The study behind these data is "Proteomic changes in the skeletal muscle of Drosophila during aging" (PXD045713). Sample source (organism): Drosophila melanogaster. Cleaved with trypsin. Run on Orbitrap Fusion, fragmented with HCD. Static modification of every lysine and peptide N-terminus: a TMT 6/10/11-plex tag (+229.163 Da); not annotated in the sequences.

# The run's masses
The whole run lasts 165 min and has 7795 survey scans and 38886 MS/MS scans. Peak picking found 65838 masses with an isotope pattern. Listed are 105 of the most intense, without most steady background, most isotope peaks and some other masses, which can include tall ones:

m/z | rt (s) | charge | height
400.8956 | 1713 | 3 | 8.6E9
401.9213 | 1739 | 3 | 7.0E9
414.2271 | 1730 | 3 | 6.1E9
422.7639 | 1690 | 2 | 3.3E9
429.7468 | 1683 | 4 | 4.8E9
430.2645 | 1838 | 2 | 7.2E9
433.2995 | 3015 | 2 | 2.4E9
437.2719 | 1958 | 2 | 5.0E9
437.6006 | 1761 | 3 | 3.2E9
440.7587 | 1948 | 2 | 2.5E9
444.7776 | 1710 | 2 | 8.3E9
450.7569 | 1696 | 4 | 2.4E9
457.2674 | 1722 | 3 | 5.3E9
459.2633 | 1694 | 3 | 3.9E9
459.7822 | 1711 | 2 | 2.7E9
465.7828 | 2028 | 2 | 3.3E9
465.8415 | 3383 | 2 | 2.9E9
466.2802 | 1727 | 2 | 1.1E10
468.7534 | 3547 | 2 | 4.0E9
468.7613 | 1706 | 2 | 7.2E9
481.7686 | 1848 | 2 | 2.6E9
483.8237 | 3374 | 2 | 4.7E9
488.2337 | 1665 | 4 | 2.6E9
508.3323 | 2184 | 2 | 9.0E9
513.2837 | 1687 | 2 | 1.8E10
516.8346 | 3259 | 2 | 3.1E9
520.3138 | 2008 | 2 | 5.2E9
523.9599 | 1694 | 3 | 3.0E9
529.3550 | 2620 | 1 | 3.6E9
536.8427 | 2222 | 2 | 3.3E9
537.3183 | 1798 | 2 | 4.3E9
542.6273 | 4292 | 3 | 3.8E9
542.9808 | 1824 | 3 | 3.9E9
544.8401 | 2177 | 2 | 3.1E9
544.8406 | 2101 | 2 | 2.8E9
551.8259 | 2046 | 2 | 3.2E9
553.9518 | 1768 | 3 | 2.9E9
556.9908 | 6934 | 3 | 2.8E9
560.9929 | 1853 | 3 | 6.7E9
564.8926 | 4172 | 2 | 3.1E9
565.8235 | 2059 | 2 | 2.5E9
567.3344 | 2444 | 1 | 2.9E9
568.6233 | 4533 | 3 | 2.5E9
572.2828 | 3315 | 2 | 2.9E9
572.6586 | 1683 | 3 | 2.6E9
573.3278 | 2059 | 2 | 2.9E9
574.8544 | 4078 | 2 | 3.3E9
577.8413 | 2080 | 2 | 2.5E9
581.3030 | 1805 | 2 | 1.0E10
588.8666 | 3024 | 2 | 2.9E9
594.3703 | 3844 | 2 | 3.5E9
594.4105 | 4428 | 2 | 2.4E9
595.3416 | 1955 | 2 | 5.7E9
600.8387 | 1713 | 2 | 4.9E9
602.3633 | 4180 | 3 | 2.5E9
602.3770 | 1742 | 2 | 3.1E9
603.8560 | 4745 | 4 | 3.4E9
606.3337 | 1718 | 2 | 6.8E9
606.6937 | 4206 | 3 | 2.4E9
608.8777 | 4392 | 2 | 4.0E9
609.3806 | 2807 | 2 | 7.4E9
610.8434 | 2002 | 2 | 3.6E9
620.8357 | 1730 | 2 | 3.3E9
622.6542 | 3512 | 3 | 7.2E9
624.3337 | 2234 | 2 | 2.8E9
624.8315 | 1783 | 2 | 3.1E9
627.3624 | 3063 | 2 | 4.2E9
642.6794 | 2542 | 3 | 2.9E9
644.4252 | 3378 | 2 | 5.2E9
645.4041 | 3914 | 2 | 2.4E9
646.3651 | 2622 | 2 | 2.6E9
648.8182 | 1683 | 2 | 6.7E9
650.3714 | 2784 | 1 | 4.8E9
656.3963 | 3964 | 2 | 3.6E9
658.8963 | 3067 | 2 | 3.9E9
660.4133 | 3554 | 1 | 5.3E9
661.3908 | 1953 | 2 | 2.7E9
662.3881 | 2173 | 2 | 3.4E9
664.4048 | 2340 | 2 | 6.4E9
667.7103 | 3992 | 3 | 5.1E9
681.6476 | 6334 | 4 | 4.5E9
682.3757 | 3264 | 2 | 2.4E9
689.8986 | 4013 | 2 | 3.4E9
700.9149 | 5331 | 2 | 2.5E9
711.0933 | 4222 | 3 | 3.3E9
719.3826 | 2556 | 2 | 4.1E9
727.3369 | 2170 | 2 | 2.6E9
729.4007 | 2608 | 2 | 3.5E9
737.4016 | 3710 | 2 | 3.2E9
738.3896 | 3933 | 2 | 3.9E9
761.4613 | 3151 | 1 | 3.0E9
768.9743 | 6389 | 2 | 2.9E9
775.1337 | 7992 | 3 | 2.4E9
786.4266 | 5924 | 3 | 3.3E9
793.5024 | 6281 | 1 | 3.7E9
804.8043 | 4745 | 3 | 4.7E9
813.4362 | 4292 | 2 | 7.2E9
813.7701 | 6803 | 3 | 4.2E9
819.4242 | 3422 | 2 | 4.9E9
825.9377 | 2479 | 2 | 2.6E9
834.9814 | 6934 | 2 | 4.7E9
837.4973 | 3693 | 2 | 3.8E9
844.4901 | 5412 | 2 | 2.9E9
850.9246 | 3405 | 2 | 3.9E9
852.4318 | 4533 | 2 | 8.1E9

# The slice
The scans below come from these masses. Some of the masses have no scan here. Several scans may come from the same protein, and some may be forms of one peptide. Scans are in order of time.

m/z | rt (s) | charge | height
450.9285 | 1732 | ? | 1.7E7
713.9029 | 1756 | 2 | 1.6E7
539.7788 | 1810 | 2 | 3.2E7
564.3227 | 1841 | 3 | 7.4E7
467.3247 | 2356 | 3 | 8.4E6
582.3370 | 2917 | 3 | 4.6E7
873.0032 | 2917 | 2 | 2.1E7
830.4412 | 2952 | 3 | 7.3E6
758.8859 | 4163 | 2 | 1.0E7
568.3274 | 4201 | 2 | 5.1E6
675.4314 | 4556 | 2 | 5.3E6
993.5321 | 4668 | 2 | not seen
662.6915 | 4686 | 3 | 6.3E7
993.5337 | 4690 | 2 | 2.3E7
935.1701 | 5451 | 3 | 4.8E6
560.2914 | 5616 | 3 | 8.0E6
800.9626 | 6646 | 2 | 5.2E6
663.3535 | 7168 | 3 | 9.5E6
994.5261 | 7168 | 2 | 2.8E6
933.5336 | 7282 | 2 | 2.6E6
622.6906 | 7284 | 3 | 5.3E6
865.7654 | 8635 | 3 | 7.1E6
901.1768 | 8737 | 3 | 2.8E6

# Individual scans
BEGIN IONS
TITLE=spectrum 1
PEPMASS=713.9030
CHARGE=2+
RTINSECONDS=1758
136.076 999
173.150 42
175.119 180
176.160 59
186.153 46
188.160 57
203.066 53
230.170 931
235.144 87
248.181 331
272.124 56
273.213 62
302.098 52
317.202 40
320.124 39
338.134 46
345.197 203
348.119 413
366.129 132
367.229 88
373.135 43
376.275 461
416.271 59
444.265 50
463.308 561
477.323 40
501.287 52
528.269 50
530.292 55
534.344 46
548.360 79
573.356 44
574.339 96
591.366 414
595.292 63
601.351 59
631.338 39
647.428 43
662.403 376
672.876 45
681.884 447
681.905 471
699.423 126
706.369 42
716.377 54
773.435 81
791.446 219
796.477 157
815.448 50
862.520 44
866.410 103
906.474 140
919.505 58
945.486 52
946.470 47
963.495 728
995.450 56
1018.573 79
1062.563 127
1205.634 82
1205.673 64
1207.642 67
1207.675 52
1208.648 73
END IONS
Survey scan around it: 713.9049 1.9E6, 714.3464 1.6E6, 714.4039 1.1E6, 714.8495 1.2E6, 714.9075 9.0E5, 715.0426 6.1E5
Marked peaks:
- 376.275: y1
- 477.323: y2
- 548.360: y3
- 647.428: y4
- 862.520: y6
- 501.287: b3-CH4SO
- 716.377: b5-CH4SO
- 815.448: b6-CH4SO
- 681.905: prec-CH4SO(2+)
- 230.170: cleaved tag
Match: M(+15.99)STSQVATK
Confidence: good, 90%
Source protein: Carnitine O-Acetyl-Transferase, isoform A (CRAT, Q9VI16)

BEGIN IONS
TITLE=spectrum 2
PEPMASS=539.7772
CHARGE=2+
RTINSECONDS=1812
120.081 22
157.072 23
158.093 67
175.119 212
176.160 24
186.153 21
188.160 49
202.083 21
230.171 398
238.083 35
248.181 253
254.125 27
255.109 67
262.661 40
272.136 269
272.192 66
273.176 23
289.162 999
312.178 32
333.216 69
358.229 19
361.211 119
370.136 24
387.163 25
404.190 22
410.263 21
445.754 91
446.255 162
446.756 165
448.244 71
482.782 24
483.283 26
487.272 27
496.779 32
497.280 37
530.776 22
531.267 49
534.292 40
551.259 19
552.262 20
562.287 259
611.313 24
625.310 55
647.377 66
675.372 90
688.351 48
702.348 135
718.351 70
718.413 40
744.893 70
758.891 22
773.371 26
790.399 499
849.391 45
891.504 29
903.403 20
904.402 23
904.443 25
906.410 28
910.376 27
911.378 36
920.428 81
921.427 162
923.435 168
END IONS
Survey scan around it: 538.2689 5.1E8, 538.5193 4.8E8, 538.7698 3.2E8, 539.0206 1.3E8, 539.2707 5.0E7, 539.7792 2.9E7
Marked peaks:
- 175.119: y1
- 289.162: y2
- 404.190: y3
- 718.351: y6
- 361.211: b1
- 448.244: b2
- 562.287: b3
- 675.372: b4
- 790.399: b5
- 904.443: b6
- 158.093: y1-NH3
- 272.136: y2-NH3
- 387.163: y3-NH3
- 773.371: b5-NH3
- 333.216: a1
- 534.292: a3
- 647.377: a4
- 530.776: prec-H2O(2+)
- 531.267: prec-NH3(2+)
- 202.083: int(SN)
- 230.171: cleaved tag
Match: MSNLDNR
Confidence: firm, 99%
Source protein: ATP-binding cassette sub-family D member 3 (Abcd3, Q9VWC8)

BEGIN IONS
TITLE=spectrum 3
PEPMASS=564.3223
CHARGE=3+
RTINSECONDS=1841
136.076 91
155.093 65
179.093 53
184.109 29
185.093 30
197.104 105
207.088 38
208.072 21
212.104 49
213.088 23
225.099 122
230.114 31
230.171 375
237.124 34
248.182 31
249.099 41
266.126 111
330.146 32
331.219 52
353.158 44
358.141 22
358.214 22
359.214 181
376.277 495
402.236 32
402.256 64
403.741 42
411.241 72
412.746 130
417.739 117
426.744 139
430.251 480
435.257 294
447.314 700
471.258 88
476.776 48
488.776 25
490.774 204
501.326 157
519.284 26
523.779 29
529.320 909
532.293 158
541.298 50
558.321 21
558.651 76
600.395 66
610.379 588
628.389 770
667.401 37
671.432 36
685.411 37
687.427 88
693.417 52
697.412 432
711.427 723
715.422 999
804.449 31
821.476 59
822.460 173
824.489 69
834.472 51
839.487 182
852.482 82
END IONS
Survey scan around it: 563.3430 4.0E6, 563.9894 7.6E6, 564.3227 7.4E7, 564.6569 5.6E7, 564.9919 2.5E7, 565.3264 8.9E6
Marked peaks:
- 376.277: y1
- 447.314: y2
- 610.379: y3
- 711.427: y4
- 839.487: y5
- 488.776: y6(2+)
- 532.293: y7(2+)
- 359.214: b1
- 430.251: b2
- 529.320: b3
- 628.389: b4
- 715.422: b5
- 852.482: b6
- 426.744: b6(2+)
- 490.774: b7(2+)
- 541.298: b8(2+)
- 693.417: y4-H2O
- 821.476: y5-H2O
- 822.460: y5-NH3
- 411.241: y5-H2O(2+)
- 523.779: y7-NH3(2+)
- 697.412: b5-H2O
- 834.472: b6-H2O
- 417.739: b6-H2O(2+)
- 331.219: a1
- 402.256: a2
- 501.326: a3
- 600.395: a4
- 687.427: a5
- 824.489: a6
- 558.321: prec-H2O(3+)
- 558.651: prec-NH3(3+)
- 197.104: int(SH-CO)
- 207.088: int(SH-H2O)
- 212.104: int(QT-H2O)
- 225.099: int(SH)
- 230.114: int(QT)
- 266.126: int(HQ)
- 353.158: int(SHQ)
- 136.076: immonium Y
- 230.171: cleaved tag
Match: EAVVSHQTYAK
Confidence: firm, 99%
Source protein: Carnitine O-Acetyl-Transferase, isoform A (CRAT, Q9VI16)

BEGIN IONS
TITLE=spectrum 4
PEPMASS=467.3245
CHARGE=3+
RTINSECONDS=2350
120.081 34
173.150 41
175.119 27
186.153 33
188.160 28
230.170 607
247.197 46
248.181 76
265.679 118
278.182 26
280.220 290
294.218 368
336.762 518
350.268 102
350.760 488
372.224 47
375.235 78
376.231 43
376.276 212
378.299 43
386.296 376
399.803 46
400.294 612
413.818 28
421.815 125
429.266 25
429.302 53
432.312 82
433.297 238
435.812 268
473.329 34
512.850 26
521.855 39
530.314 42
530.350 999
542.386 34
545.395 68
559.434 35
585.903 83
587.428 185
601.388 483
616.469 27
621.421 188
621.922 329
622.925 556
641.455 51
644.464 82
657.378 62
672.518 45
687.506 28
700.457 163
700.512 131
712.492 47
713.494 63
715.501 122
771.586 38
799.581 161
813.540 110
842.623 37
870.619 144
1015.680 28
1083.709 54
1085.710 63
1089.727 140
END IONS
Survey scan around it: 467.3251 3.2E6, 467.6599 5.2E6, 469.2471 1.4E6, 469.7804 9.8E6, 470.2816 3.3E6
Marked peaks:
- 376.276: y1
- 473.329: y2
- 530.350: y3
- 265.679: y3(2+)
- 601.388: y4
- 700.457: y5
- 813.540: y6
- 587.428: b1
- 294.218: b1(2+)
- 700.512: b2
- 350.760: b2(2+)
- 799.581: b3
- 400.294: b3(2+)
- 870.619: b4
- 435.812: b4(2+)
- 512.850: b6(2+)
- 559.434: a1
- 672.518: a2
- 771.586: a3
- 842.623: a4
- 230.170: cleaved tag
Match: KIVAGPK
Confidence: fair, 65%
Runners-up: IKVAGPK [speculative, 10%]; anything else [speculative, 25%]
Two adjacent residues could be the other way round.

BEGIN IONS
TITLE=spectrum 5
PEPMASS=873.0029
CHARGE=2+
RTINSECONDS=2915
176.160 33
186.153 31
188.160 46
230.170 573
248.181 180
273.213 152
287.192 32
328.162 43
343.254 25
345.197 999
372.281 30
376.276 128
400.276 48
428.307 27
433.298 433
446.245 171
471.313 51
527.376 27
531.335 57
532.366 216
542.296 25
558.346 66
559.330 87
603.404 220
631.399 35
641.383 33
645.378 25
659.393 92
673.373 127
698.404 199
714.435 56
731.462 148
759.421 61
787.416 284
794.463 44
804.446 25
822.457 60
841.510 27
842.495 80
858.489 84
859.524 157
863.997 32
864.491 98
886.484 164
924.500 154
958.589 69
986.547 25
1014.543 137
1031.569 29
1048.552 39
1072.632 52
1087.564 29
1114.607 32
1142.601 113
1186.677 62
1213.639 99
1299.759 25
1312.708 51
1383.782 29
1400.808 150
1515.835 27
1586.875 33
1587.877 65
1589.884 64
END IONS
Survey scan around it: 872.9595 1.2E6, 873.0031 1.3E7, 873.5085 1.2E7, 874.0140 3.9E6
Marked peaks:
- 376.276: y1
- 433.298: y2
- 532.366: y3
- 603.404: y4
- 731.462: y5
- 859.524: y6
- 958.589: y7
- 1072.632: y8
- 1186.677: y9
- 1299.759: y10
- 1400.808: y11
- 345.197: b1
- 446.245: b2
- 559.330: b3
- 673.373: b4
- 787.416: b5
- 886.484: b6
- 1014.543: b7
- 1142.601: b8
- 1213.639: b9
- 1312.708: b10
- 714.435: y5-NH3
- 842.495: y6-NH3
- 1383.782: y11-NH3
- 531.335: a3
- 645.378: a4
- 759.421: a5
- 858.489: a6
- 986.547: a7
- 1114.607: a8
- 863.997: prec-H2O(2+)
- 864.491: prec-NH3(2+)
- 328.162: int(NNV)
- 230.170: cleaved tag
Match: DTINNVQQAVGK
Confidence: firm, 99%
Source protein: Glycogen [starch] synthase (Glys, Q9VFC8)

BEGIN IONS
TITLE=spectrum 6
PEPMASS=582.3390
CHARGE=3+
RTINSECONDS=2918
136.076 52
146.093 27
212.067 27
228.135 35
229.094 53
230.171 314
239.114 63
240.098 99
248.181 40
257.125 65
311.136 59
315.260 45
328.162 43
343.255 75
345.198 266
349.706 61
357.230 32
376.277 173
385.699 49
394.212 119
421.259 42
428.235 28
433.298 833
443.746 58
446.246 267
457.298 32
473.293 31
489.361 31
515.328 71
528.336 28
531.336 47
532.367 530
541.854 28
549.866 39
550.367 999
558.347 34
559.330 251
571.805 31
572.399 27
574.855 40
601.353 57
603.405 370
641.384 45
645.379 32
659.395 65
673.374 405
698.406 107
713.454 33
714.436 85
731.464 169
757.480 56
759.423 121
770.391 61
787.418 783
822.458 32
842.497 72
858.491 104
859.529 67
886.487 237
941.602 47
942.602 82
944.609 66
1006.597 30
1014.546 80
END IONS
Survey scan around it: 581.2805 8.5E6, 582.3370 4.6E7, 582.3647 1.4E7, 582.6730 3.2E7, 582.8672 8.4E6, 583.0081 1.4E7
The same neutral mass as scan 5, in a different charge state and at about the same time. The peaks in common include that scan's b6, b7, y1, y2, y3, y4, y5 and y6.
Marked peaks:
- 376.277: y1
- 433.298: y2
- 532.367: y3
- 603.405: y4
- 731.464: y5
- 859.529: y6
- 345.198: b1
- 446.246: b2
- 559.330: b3
- 673.374: b4
- 787.418: b5
- 886.487: b6
- 1014.546: b7
- 714.436: y5-NH3
- 842.497: y6-NH3
- 428.235: b2-H2O
- 770.391: b5-NH3
- 531.336: a3
- 645.379: a4
- 759.423: a5
- 858.491: a6
- 228.135: int(IN)
- 229.094: int(NN)
- 257.125: int(QQ)
- 328.162: int(NNV)
- 230.171: cleaved tag
Match: DTINNVQQAVGK
Confidence: firm, 99%
Source protein: Glycogen [starch] synthase (Glys, Q9VFC8)

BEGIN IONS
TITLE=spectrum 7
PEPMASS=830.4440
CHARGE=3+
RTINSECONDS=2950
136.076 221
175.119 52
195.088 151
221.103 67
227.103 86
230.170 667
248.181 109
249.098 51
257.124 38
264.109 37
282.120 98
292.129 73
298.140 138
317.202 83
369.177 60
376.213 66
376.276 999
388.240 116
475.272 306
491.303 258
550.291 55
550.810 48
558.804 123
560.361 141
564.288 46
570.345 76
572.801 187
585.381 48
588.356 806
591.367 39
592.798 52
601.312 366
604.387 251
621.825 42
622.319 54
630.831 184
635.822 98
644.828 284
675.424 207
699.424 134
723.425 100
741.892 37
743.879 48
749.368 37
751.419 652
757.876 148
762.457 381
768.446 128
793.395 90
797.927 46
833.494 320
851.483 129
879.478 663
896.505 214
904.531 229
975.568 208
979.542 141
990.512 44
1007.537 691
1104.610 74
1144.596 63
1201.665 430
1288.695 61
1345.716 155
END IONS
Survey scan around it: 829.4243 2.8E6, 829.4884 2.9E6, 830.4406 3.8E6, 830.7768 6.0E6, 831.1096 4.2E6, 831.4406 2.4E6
Marked peaks:
- 376.276: y1
- 491.303: y2
- 604.387: y3
- 675.424: y4
- 762.457: y5
- 833.494: y6
- 904.531: y7
- 975.568: y8
- 1104.610: y9
- 1201.665: y10
- 1288.695: y11
- 1345.716: y12
- 741.892: y13(2+)
- 317.202: b1
- 388.240: b2
- 475.272: b3
- 588.356: b4
- 751.419: b5
- 879.478: b6
- 1007.537: b7
- 1144.596: b8
- 572.801: b8(2+)
- 601.312: b9(2+)
- 644.828: b10(2+)
- 757.876: b12(2+)
- 793.395: b13(2+)
- 570.345: b4-H2O
- 990.512: b7-NH3
- 564.288: b8-NH3(2+)
- 592.798: b9-NH3(2+)
- 635.822: b10-H2O(2+)
- 749.368: b12-NH3(2+)
- 560.361: a4
- 723.425: a5
- 851.483: a6
- 979.542: a7
- 195.088: int(HG)
- 227.103: int(PE)
- 257.124: int(QQ)
- 264.109: int(HGS-H2O)
- 282.120: int(HGS)
- 292.129: int(YQ)
- 298.140: int(PEA)
- 369.177: int(PEAA)
- 136.076: immonium Y
- 230.170: cleaved tag
Match: SASLYQQHGSPEAAASALDK
Confidence: firm, 99%
Source protein: Gamma-soluble NSF attachment protein (gammaSnap1, Q9U6R9)

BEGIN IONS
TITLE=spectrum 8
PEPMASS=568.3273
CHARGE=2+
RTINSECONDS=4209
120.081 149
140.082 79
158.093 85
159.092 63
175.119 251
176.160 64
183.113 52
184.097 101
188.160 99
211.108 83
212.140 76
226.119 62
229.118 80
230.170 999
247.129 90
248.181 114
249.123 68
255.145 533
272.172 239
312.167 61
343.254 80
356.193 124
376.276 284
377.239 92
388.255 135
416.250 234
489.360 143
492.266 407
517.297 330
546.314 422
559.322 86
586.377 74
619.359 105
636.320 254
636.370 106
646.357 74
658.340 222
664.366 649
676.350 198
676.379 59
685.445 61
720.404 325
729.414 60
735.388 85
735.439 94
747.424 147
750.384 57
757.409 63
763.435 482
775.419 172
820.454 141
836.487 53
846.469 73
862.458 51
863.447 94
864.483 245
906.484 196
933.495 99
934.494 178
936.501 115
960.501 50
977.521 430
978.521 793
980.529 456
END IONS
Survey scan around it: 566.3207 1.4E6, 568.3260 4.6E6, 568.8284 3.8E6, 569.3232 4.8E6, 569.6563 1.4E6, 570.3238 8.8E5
Marked peaks:
- 175.119: y1
- 272.172: y2
- 619.359: y5
- 720.404: y6
- 416.250: b1
- 517.297: b2
- 664.366: b3
- 763.435: b4
- 864.483: b5
- 158.093: y1-NH3
- 255.145: y2-NH3
- 356.193: y3-NH3
- 646.357: b3-H2O
- 846.469: b5-H2O
- 388.255: a1
- 636.370: a3
- 735.439: a4
- 836.487: a5
- 559.322: prec-H2O(2+)
- 120.081: immonium F
- 159.092: immonium W
- 230.170: cleaved tag
Match: WTFVTPR
Confidence: firm, 99%
Source protein: Protein mini spindles (msps, Q9VEZ3)

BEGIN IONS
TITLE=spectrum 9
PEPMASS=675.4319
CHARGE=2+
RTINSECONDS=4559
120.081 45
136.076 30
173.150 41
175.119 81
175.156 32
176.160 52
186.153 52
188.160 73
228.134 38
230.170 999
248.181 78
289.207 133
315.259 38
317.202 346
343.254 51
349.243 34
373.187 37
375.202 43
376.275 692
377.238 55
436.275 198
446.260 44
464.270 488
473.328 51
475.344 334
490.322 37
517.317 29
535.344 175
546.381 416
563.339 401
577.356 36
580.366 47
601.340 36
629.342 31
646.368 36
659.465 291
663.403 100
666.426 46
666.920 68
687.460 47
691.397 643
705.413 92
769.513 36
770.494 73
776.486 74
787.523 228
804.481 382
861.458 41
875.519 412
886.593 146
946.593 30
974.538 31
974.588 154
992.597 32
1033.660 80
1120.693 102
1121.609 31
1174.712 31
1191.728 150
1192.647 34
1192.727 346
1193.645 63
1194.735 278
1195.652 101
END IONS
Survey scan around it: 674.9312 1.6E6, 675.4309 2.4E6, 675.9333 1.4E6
Marked peaks:
- 376.275: y1
- 475.344: y2
- 546.381: y3
- 659.465: y4
- 787.523: y5
- 886.593: y6
- 1033.660: y7
- 317.202: b1
- 464.270: b2
- 563.339: b3
- 691.397: b4
- 804.481: b5
- 875.519: b6
- 974.588: b7
- 770.494: y5-NH3
- 446.260: b2-H2O
- 289.207: a1
- 436.275: a2
- 535.344: a3
- 663.403: a4
- 776.486: a5
- 946.593: a7
- 666.426: prec-H2O(2+)
- 666.920: prec-NH3(2+)
- 228.134: int(VQ)
- 375.202: int(FVQ)
- 120.081: immonium F
- 230.170: cleaved tag
Match: SFVQLAVK
Confidence: firm, 99%
Source protein: Exosome complex component RRP45 (Rrp45, Q8T4A9)

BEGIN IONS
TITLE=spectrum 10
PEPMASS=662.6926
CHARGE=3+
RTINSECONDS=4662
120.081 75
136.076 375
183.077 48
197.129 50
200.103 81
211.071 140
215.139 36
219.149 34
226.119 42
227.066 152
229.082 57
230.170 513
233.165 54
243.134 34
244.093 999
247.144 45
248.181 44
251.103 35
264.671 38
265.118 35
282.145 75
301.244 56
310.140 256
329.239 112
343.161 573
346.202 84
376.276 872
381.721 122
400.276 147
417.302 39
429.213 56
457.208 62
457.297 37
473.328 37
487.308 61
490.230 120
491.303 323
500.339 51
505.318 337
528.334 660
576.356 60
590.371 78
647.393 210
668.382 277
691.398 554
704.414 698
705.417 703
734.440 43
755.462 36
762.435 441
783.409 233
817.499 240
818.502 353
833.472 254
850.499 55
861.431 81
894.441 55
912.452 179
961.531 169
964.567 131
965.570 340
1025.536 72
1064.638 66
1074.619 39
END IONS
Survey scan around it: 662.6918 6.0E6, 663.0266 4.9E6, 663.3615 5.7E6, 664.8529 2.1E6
Marked peaks:
- 376.276: y1
- 505.318: y2
- 668.382: y3
- 783.409: y4
- 912.452: y5
- 1025.536: y6
- 329.239: b1
- 400.276: b2
- 528.334: b3
- 691.398: b4
- 762.435: b5
- 833.472: b6
- 961.531: b7
- 1074.619: b8
- 487.308: y2-H2O
- 894.441: y5-H2O
- 301.244: a1
- 500.339: a3
- 734.440: a5
- 200.103: int(AQ)
- 215.139: int(LE-CO)
- 243.134: int(LE)
- 136.076: immonium Y
- 230.170: cleaved tag
Match: VAQYAAQLEDYEK
Confidence: firm, 99%
Source protein: Alpha-soluble NSF attachment protein (alphaSnap, Q23983)

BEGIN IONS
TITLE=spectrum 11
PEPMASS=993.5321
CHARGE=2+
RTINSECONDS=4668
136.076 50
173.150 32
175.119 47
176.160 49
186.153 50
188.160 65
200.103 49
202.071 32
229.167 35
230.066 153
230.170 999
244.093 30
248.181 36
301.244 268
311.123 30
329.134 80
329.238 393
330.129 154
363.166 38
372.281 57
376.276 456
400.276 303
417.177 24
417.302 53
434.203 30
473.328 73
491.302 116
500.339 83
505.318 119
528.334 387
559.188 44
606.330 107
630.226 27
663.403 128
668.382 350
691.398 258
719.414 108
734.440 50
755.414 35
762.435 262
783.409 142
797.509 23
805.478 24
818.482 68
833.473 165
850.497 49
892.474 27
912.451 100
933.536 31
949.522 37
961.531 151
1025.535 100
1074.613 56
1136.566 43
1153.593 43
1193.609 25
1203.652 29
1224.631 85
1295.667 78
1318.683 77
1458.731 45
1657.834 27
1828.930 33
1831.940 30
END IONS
Same neutral mass as scan 10, at another charge and at about the same time. Recurring here: scan 10's b7, b8, y1, y2, y3, y4, y5 and y6.
Marked peaks:
- 376.276: y1
- 505.318: y2
- 668.382: y3
- 783.409: y4
- 912.451: y5
- 1025.535: y6
- 1153.593: y7
- 1224.631: y8
- 1295.667: y9
- 1458.731: y10
- 1657.834: y12
- 329.238: b1
- 400.276: b2
- 528.334: b3
- 691.398: b4
- 762.435: b5
- 833.473: b6
- 961.531: b7
- 1074.613: b8
- 1203.652: b9
- 1318.683: b10
- 1136.566: y7-NH3
- 301.244: a1
- 372.281: a2
- 500.339: a3
- 663.403: a4
- 734.440: a5
- 805.478: a6
- 933.536: a7
- 200.103: int(AQ)
- 363.166: int(AQY)
- 434.203: int(AQYA)
- 136.076: immonium Y
- 230.170: cleaved tag
Match: VAQYAAQLEDYEK
Confidence: firm, 99%
Source protein: Alpha-soluble NSF attachment protein (alphaSnap, Q23983)

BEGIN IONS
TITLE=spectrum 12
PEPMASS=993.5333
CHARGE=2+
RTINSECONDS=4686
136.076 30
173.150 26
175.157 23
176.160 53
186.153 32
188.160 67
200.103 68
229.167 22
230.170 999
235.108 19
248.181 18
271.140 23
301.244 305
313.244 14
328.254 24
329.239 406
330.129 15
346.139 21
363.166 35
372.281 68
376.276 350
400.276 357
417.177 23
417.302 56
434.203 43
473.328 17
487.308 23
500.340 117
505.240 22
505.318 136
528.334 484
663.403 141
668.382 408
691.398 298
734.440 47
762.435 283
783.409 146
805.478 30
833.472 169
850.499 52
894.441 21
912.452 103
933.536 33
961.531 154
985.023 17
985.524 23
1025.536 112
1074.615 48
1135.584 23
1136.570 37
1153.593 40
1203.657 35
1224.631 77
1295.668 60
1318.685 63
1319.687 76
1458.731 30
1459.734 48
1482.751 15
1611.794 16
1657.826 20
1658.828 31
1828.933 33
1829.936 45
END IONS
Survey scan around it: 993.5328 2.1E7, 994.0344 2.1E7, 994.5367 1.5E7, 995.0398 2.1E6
The same precursor as scan 11 and at about the same time. Shared peaks include scan 11's y4, y5, y6, y7, y8, y9, y10 and y12.
Marked peaks:
- 376.276: y1
- 505.318: y2
- 668.382: y3
- 783.409: y4
- 912.452: y5
- 1025.536: y6
- 1153.593: y7
- 1224.631: y8
- 1295.668: y9
- 1458.731: y10
- 1657.826: y12
- 329.239: b1
- 400.276: b2
- 528.334: b3
- 691.398: b4
- 762.435: b5
- 833.472: b6
- 961.531: b7
- 1074.615: b8
- 1203.657: b9
- 1318.685: b10
- 487.308: y2-H2O
- 894.441: y5-H2O
- 1135.584: y7-H2O
- 1136.570: y7-NH3
- 301.244: a1
- 372.281: a2
- 500.340: a3
- 663.403: a4
- 734.440: a5
- 805.478: a6
- 933.536: a7
- 985.023: prec-NH3(2+)
- 200.103: int(AQ)
- 235.108: int(YA)
- 271.140: int(AAQ)
- 363.166: int(AQY)
- 434.203: int(AQYA)
- 136.076: immonium Y
- 230.170: cleaved tag
- 985.524: prec-NH3(2+) iso1
- 1319.687: b10 iso1
- 1459.734: y10 iso1
- 1658.828: y12 iso1
Match: VAQYAAQLEDYEK
Confidence: firm, 99%
Source protein: Alpha-soluble NSF attachment protein (alphaSnap, Q23983)

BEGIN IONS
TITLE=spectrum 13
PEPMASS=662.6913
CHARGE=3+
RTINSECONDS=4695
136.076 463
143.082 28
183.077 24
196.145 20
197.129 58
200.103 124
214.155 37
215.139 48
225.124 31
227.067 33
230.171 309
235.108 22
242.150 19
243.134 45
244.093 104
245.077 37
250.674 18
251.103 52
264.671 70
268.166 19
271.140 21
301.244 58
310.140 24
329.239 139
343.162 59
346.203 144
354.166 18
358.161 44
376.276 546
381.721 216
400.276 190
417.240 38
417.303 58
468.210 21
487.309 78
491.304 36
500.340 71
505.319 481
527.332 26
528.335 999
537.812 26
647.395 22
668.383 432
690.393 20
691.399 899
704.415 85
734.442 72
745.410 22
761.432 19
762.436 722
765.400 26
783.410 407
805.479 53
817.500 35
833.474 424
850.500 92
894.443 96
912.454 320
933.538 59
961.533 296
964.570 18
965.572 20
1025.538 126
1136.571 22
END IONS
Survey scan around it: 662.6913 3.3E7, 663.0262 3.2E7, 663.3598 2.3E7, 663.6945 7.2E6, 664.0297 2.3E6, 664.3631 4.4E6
Same neutral mass as scan 12, in a different charge state and at about the same time. The peaks in common include that scan's b6, b7, y1, y2, y3, y4, y5 and y6.
Marked peaks:
- 376.276: y1
- 505.319: y2
- 668.383: y3
- 783.410: y4
- 912.454: y5
- 1025.538: y6
- 329.239: b1
- 400.276: b2
- 528.335: b3
- 691.399: b4
- 762.436: b5
- 833.474: b6
- 961.533: b7
- 487.309: y2-H2O
- 765.400: y4-H2O
- 894.443: y5-H2O
- 1136.571: y7-NH3
- 745.410: b5-NH3
- 301.244: a1
- 500.340: a3
- 734.442: a5
- 805.479: a6
- 933.538: a7
- 143.082: int(AA)
- 200.103: int(AQ)
- 214.155: int(QL-CO)
- 215.139: int(LE-CO)
- 225.124: int(LE-H2O)
- 227.067: int(ED-H2O)
- 235.108: int(YA)
- 242.150: int(QL)
- 243.134: int(LE)
- 245.077: int(ED)
- 271.140: int(AAQ)
- 358.161: int(LED)
- 136.076: immonium Y
- 230.171: cleaved tag
Match: VAQYAAQLEDYEK
Confidence: firm, 99%
Source protein: Alpha-soluble NSF attachment protein (alphaSnap, Q23983)

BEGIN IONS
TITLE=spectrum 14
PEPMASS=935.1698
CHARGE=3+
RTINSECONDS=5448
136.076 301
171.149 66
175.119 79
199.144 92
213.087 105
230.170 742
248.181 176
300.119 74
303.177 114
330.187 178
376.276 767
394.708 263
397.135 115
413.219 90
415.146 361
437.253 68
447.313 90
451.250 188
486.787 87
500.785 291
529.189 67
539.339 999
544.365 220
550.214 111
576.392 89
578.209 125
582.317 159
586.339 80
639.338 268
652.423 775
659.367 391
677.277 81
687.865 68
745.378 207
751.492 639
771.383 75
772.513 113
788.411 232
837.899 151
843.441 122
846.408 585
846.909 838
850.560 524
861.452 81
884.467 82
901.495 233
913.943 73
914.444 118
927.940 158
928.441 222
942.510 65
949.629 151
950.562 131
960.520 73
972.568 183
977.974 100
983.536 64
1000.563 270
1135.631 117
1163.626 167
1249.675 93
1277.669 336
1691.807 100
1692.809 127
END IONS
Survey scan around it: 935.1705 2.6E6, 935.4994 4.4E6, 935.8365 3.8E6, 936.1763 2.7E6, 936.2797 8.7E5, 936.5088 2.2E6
Marked peaks:
- 376.276: y1
- 539.339: y2
- 652.423: y3
- 751.492: y4
- 850.560: y5
- 949.629: y6
- 659.367: b4
- 330.187: b4(2+)
- 788.411: b5
- 394.708: b5(2+)
- 901.495: b6
- 451.250: b6(2+)
- 1000.563: b7
- 500.785: b7(2+)
- 1163.626: b8
- 582.317: b8(2+)
- 1277.669: b9
- 639.338: b9(2+)
- 687.865: b10(2+)
- 745.378: b11(2+)
- 1691.807: b13
- 846.408: b13(2+)
- 927.940: b14(2+)
- 771.383: b5-NH3
- 884.467: b6-NH3
- 983.536: b7-NH3
- 837.899: b13-NH3(2+)
- 972.568: a7
- 1135.631: a8
- 1249.675: a9
- 171.149: int(VV-CO)
- 199.144: int(VV)
- 213.087: int(PD)
- 300.119: int(PDS)
- 415.146: int(PDSD)
- 578.209: int(PDSDY)
- 677.277: int(PDSDYV)
- 136.076: immonium Y
- 230.170: cleaved tag
- 846.909: b13(2+) iso1
- 928.441: b14(2+) iso1
- 1692.809: b13 iso1
Match: RGTDEIVYNPDSDYVVVIYK
Confidence: firm, 99%
Source protein: Carnitine O-Acetyl-Transferase, isoform A (CRAT, Q9VI16)

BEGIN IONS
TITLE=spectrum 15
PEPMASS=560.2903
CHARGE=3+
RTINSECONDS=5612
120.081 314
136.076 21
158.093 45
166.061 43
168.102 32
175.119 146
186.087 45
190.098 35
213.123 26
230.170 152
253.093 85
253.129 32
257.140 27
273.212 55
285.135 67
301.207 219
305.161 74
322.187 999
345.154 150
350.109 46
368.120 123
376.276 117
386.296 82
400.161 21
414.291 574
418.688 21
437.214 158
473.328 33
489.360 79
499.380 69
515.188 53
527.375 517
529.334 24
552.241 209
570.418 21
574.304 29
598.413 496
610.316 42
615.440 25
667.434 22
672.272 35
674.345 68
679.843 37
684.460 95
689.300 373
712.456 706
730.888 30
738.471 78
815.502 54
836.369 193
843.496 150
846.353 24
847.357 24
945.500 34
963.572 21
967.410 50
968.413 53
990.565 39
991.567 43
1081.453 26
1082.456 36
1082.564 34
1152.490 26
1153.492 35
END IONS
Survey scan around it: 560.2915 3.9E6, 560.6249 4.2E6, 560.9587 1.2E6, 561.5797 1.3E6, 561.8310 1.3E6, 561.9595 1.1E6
Marked peaks:
- 175.119: y1
- 322.187: y2
- 437.214: y3
- 552.241: y4
- 689.300: y5
- 345.154: y5(2+)
- 836.369: y6
- 418.688: y6(2+)
- 967.410: y7
- 1081.453: y8
- 1152.490: y9
- 301.207: b1
- 414.291: b2
- 527.375: b3
- 598.413: b4
- 712.456: b5
- 843.496: b6
- 990.565: b7
- 158.093: y1-NH3
- 305.161: y2-NH3
- 672.272: y5-NH3
- 273.212: a1
- 386.296: a2
- 499.380: a3
- 570.418: a4
- 684.460: a5
- 815.502: a6
- 186.087: int(AN)
- 253.093: int(HD)
- 257.140: int(FH-CO)
- 285.135: int(FH)
- 368.120: int(HDD)
- 400.161: int(FHD)
- 515.188: int(FHDD)
- 120.081: immonium F
- 230.170: cleaved tag
- 968.413: y7 iso1
- 991.567: b7 iso1
- 1153.492: y9 iso1
Match: ALIANMFHDDFR
Confidence: firm, 99%
Source protein: Protein mini spindles (msps, Q9VEZ3)

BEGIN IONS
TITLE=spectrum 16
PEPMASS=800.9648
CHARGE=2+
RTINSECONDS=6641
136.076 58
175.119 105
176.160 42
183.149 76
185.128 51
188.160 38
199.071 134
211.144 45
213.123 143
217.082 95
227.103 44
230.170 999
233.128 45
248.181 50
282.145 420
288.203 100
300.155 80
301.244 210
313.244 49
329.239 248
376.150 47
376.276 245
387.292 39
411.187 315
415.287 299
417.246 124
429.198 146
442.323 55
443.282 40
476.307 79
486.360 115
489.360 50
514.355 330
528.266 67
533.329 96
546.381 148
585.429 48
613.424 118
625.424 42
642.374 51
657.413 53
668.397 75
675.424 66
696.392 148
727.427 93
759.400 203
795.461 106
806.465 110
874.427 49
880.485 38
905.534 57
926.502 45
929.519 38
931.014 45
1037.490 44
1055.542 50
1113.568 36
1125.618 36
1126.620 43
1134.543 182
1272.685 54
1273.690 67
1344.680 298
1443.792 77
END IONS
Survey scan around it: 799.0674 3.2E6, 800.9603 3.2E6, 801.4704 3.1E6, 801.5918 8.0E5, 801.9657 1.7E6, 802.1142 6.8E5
Marked peaks:
- 376.276: y1
- 489.360: y2
- 546.381: y3
- 675.424: y4
- 806.465: y5
- 905.534: y6
- 1125.618: y8
- 1272.685: y9
- 329.239: b1
- 476.307: b2
- 533.329: b3
- 696.392: b4
- 795.461: b5
- 926.502: b6
- 1055.542: b7
- 657.413: y4-H2O
- 301.244: a1
- 668.397: a4
- 282.145: int(EGL-H2O)
- 300.155: int(EGL)
- 136.076: immonium Y
- 230.170: cleaved tag
- 1126.620: y8 iso1
- 1273.690: y9 iso1
Match: VFGYVMEGLK
Confidence: firm, 99%
Source protein: Protein mini spindles (msps, Q9VEZ3)

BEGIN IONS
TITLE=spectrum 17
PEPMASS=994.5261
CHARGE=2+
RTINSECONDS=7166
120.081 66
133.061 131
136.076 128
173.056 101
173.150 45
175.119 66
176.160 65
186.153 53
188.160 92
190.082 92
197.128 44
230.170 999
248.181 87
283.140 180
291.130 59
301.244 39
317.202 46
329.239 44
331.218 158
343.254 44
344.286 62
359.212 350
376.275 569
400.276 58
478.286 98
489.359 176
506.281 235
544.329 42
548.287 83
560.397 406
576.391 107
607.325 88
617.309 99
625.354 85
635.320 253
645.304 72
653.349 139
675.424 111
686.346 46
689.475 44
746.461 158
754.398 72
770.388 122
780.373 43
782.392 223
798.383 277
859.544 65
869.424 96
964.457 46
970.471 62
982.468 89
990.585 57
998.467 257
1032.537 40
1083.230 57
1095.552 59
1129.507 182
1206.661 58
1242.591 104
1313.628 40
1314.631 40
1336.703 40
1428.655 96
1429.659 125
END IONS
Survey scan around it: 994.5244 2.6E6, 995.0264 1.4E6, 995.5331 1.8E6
Marked peaks:
- 376.275: y1
- 489.359: y2
- 560.397: y3
- 675.424: y4
- 746.461: y5
- 859.544: y6
- 990.585: y7
- 1206.661: y9
- 359.212: b1
- 506.281: b2
- 653.349: b3
- 782.392: b4
- 869.424: b5
- 998.467: b6
- 1129.507: b7
- 1242.591: b8
- 1313.628: b9
- 1428.655: b10
- 331.218: a1
- 478.286: a2
- 625.354: a3
- 754.398: a4
- 970.471: a6
- 120.081: immonium F
- 230.170: cleaved tag
- 1314.631: b9 iso1
- 1429.659: b10 iso1
Match: EFFESEMIADALK
Confidence: firm, 99%
Source protein: Protein mini spindles (msps, Q9VEZ3)

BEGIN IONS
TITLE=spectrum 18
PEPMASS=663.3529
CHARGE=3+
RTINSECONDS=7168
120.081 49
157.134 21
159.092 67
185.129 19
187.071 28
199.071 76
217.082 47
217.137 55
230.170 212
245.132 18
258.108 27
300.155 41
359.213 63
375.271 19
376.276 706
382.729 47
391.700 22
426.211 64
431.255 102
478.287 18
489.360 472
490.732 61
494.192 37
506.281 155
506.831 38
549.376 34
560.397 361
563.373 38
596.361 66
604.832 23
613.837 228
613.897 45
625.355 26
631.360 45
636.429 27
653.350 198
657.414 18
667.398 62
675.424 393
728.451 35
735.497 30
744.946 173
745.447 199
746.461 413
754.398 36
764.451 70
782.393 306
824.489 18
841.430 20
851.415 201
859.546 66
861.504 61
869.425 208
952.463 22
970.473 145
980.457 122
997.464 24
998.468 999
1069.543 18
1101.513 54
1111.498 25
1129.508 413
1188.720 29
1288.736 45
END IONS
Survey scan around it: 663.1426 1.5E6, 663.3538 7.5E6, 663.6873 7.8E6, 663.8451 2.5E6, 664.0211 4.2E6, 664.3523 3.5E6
The same neutral mass as scan 17, at another charge and at about the same time. Shared peaks include that scan's b6, b7, y1, y2, y3, y4, y5 and y6.
Marked peaks:
- 376.276: y1
- 489.360: y2
- 560.397: y3
- 675.424: y4
- 746.461: y5
- 859.546: y6
- 359.213: b1
- 506.281: b2
- 653.350: b3
- 782.393: b4
- 869.425: b5
- 998.468: b6
- 1129.508: b7
- 657.414: y4-H2O
- 728.451: y5-H2O
- 851.415: b5-H2O
- 980.457: b6-H2O
- 1111.498: b7-H2O
- 478.287: a2
- 625.355: a3
- 754.398: a4
- 841.430: a5
- 970.473: a6
- 1101.513: a7
- 157.134: int(IA-CO)
- 185.129: int(IA)
- 187.071: int(AD)
- 199.071: int(ES-H2O)
- 217.082: int(ES)
- 217.137: int(MI-CO)
- 245.132: int(MI)
- 258.108: int(ADA)
- 300.155: int(IAD)
- 120.081: immonium F
- 230.170: cleaved tag
Match: EFFESEMIADALK
Confidence: firm, 99%
Source protein: Protein mini spindles (msps, Q9VEZ3)

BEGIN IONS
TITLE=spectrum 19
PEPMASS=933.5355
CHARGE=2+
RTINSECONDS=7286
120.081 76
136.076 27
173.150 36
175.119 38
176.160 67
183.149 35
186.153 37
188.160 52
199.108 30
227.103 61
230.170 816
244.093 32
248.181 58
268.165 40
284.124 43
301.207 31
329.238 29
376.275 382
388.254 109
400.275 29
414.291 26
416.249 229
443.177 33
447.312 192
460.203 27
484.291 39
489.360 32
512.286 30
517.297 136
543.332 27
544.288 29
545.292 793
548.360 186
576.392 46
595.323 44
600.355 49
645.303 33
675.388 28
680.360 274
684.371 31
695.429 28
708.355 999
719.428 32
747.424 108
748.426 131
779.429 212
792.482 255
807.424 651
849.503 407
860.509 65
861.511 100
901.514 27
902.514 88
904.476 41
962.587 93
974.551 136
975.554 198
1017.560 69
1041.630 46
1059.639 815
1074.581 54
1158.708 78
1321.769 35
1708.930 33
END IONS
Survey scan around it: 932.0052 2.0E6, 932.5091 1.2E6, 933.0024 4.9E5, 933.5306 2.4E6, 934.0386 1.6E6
Marked peaks:
- 376.275: y1
- 447.312: y2
- 548.360: y3
- 695.429: y4
- 792.482: y5
- 849.503: y6
- 962.587: y7
- 1059.639: y8
- 1158.708: y9
- 1321.769: y10
- 416.249: b1
- 545.292: b2
- 708.355: b3
- 807.424: b4
- 904.476: b5
- 1017.560: b6
- 1074.581: b7
- 1041.630: y8-H2O
- 388.254: a1
- 517.297: a2
- 680.360: a3
- 779.429: a4
- 268.165: int(PLG)
- 512.286: int(PLGPF)
- 120.081: immonium F
- 136.076: immonium Y
- 230.170: cleaved tag
Match: WEYVPLGPFTAK
Confidence: firm, 99%
Source protein: Fumarylacetoacetase (Faa, Q9VZI8)

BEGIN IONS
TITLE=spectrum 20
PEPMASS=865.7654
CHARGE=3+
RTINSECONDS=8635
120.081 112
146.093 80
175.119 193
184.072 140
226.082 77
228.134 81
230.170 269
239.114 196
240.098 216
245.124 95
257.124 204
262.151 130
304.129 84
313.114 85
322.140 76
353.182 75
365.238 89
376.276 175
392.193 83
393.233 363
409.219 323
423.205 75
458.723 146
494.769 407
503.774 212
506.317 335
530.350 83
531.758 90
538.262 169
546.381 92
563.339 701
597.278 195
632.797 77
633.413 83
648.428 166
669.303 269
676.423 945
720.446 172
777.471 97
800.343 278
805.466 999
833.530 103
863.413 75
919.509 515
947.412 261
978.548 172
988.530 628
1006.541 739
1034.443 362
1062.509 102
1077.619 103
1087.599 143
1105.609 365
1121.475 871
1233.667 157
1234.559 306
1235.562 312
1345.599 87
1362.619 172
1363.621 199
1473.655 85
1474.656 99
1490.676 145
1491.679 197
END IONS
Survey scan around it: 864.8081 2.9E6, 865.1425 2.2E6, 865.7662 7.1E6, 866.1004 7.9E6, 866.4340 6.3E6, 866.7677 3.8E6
Marked peaks:
- 175.119: y1
- 262.151: y2
- 409.219: y3
- 538.262: y4
- 669.303: y5
- 800.343: y6
- 947.412: y7
- 1034.443: y8
- 1121.475: y9
- 1234.559: y10
- 1362.619: y11
- 1490.676: y12
- 393.233: b1
- 506.317: b2
- 563.339: b3
- 676.423: b4
- 805.466: b5
- 919.509: b6
- 1006.541: b7
- 1105.609: b8
- 1233.667: b9
- 245.124: y2-NH3
- 392.193: y3-NH3
- 1345.599: y11-NH3
- 1473.655: y12-NH3
- 988.530: b7-H2O
- 1087.599: b8-H2O
- 365.238: a1
- 648.428: a4
- 777.471: a5
- 978.548: a7
- 1077.619: a8
- 228.134: int(VQ)
- 257.124: int(QQ)
- 304.129: int(SSF-H2O)
- 322.140: int(SSF)
- 120.081: immonium F
- 230.170: cleaved tag
- 1235.562: y10 iso1
- 1363.621: y11 iso1
- 1474.656: y12-NH3 iso1
- 1491.679: y12 iso1
Match: YIGLENSVQQLSSFMMEFSR
Confidence: firm, 99%
Source protein: Glycogen [starch] synthase (Glys, Q9VFC8)

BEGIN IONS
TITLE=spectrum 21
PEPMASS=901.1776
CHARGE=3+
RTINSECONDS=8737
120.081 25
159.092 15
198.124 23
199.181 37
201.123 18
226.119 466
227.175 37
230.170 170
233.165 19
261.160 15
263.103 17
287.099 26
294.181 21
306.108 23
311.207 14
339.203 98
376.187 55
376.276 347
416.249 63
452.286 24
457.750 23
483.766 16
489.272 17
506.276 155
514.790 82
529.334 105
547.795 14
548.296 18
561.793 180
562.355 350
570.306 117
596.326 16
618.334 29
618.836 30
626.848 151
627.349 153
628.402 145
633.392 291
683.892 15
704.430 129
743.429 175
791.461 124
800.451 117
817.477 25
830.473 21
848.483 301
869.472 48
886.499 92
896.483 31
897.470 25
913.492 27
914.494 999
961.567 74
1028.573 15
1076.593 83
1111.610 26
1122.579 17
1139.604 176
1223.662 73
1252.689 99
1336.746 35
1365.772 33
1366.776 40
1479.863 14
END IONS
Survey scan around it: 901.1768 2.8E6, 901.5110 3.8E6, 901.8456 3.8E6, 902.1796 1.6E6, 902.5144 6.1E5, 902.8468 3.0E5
Marked peaks:
- 376.276: y1
- 562.355: y2
- 633.392: y3
- 704.430: y4
- 791.461: y5
- 848.483: y6
- 961.567: y7
- 1076.593: y8
- 1223.662: y9
- 1336.746: y10
- 416.249: b1
- 529.334: b2
- 628.402: b3
- 743.429: b4
- 800.451: b5
- 914.494: b6
- 1139.604: b8
- 1252.689: b9
- 1365.772: b10
- 830.473: y6-H2O
- 896.483: b6-H2O
- 897.470: b6-NH3
- 1122.579: b8-NH3
- 886.499: a6
- 1111.610: a8
- 198.124: int(PQ-CO)
- 199.181: int(LI-CO)
- 226.119: int(PQ)
- 227.175: int(LI)
- 233.165: int(LF-CO)
- 261.160: int(LF)
- 263.103: int(FD)
- 287.099: int(DGN)
- 339.203: int(PQL)
- 376.187: int(LFD)
- 452.286: int(PQLI)
- 489.272: int(ILFD)
- 120.081: immonium F
- 159.092: immonium W
- 230.170: cleaved tag
- 1366.776: b10 iso1
Match: WLVDGNPQLILFDIGSAAWK
Confidence: firm, 99%
Source protein: Glycogen [starch] synthase (Glys, Q9VFC8)

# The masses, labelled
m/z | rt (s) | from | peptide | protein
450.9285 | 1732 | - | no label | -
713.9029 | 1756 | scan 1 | M(+15.99)STSQVATK | CRAT
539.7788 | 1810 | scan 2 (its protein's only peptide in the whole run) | MSNLDNR | Abcd3 (rests on one peptide)
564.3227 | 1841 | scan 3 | EAVVSHQTYAK | CRAT
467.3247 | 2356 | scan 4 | KIVAGPK (uncertain) | -
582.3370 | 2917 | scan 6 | DTINNVQQAVGK | Glys
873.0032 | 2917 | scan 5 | DTINNVQQAVGK | Glys
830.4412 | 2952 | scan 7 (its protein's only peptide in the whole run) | SASLYQQHGSPEAAASALDK | gammaSnap1 (rests on one peptide)
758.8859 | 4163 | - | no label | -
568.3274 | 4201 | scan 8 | WTFVTPR | msps
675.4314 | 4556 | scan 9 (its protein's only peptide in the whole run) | SFVQLAVK | Rrp45 (rests on one peptide)
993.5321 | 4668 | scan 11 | VAQYAAQLEDYEK | alphaSnap
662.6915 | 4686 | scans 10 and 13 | VAQYAAQLEDYEK | alphaSnap
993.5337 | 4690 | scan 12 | VAQYAAQLEDYEK | alphaSnap
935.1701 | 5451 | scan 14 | RGTDEIVYNPDSDYVVVIYK | CRAT
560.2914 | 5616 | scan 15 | ALIANMFHDDFR | msps
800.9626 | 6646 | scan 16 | VFGYVMEGLK | msps
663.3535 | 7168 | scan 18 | EFFESEMIADALK | msps
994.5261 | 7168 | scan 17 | EFFESEMIADALK | msps
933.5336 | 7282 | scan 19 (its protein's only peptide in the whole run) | WEYVPLGPFTAK | Faa (rests on one peptide)
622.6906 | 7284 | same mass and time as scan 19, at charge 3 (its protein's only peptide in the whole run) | WEYVPLGPFTAK | Faa (rests on one peptide)
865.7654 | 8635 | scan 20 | YIGLENSVQQLSSFMMEFSR | Glys
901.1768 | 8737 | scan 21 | WLVDGNPQLILFDIGSAAWK | Glys

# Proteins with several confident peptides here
- Scans 1, 3 and 14: 3 peptides of Carnitine O-Acetyl-Transferase, isoform A (CRAT, Q9VI16). These scans cover residues 222-241, 531-541 and 584-592 of its 662 residues.
- Scans 5, 6, 20 and 21: 3 peptides of Glycogen [starch] synthase (Glys, Q9VFC8). These scans cover residues 129-148, 422-433 and 588-607 of its 709 residues.
- Scans 8, 15, 16, 17 and 18: 4 peptides of Protein mini spindles (msps, Q9VEZ3). These scans cover residues 976-988, 1169-1175, 1194-1205 and 1312-1321 of its 2042 residues.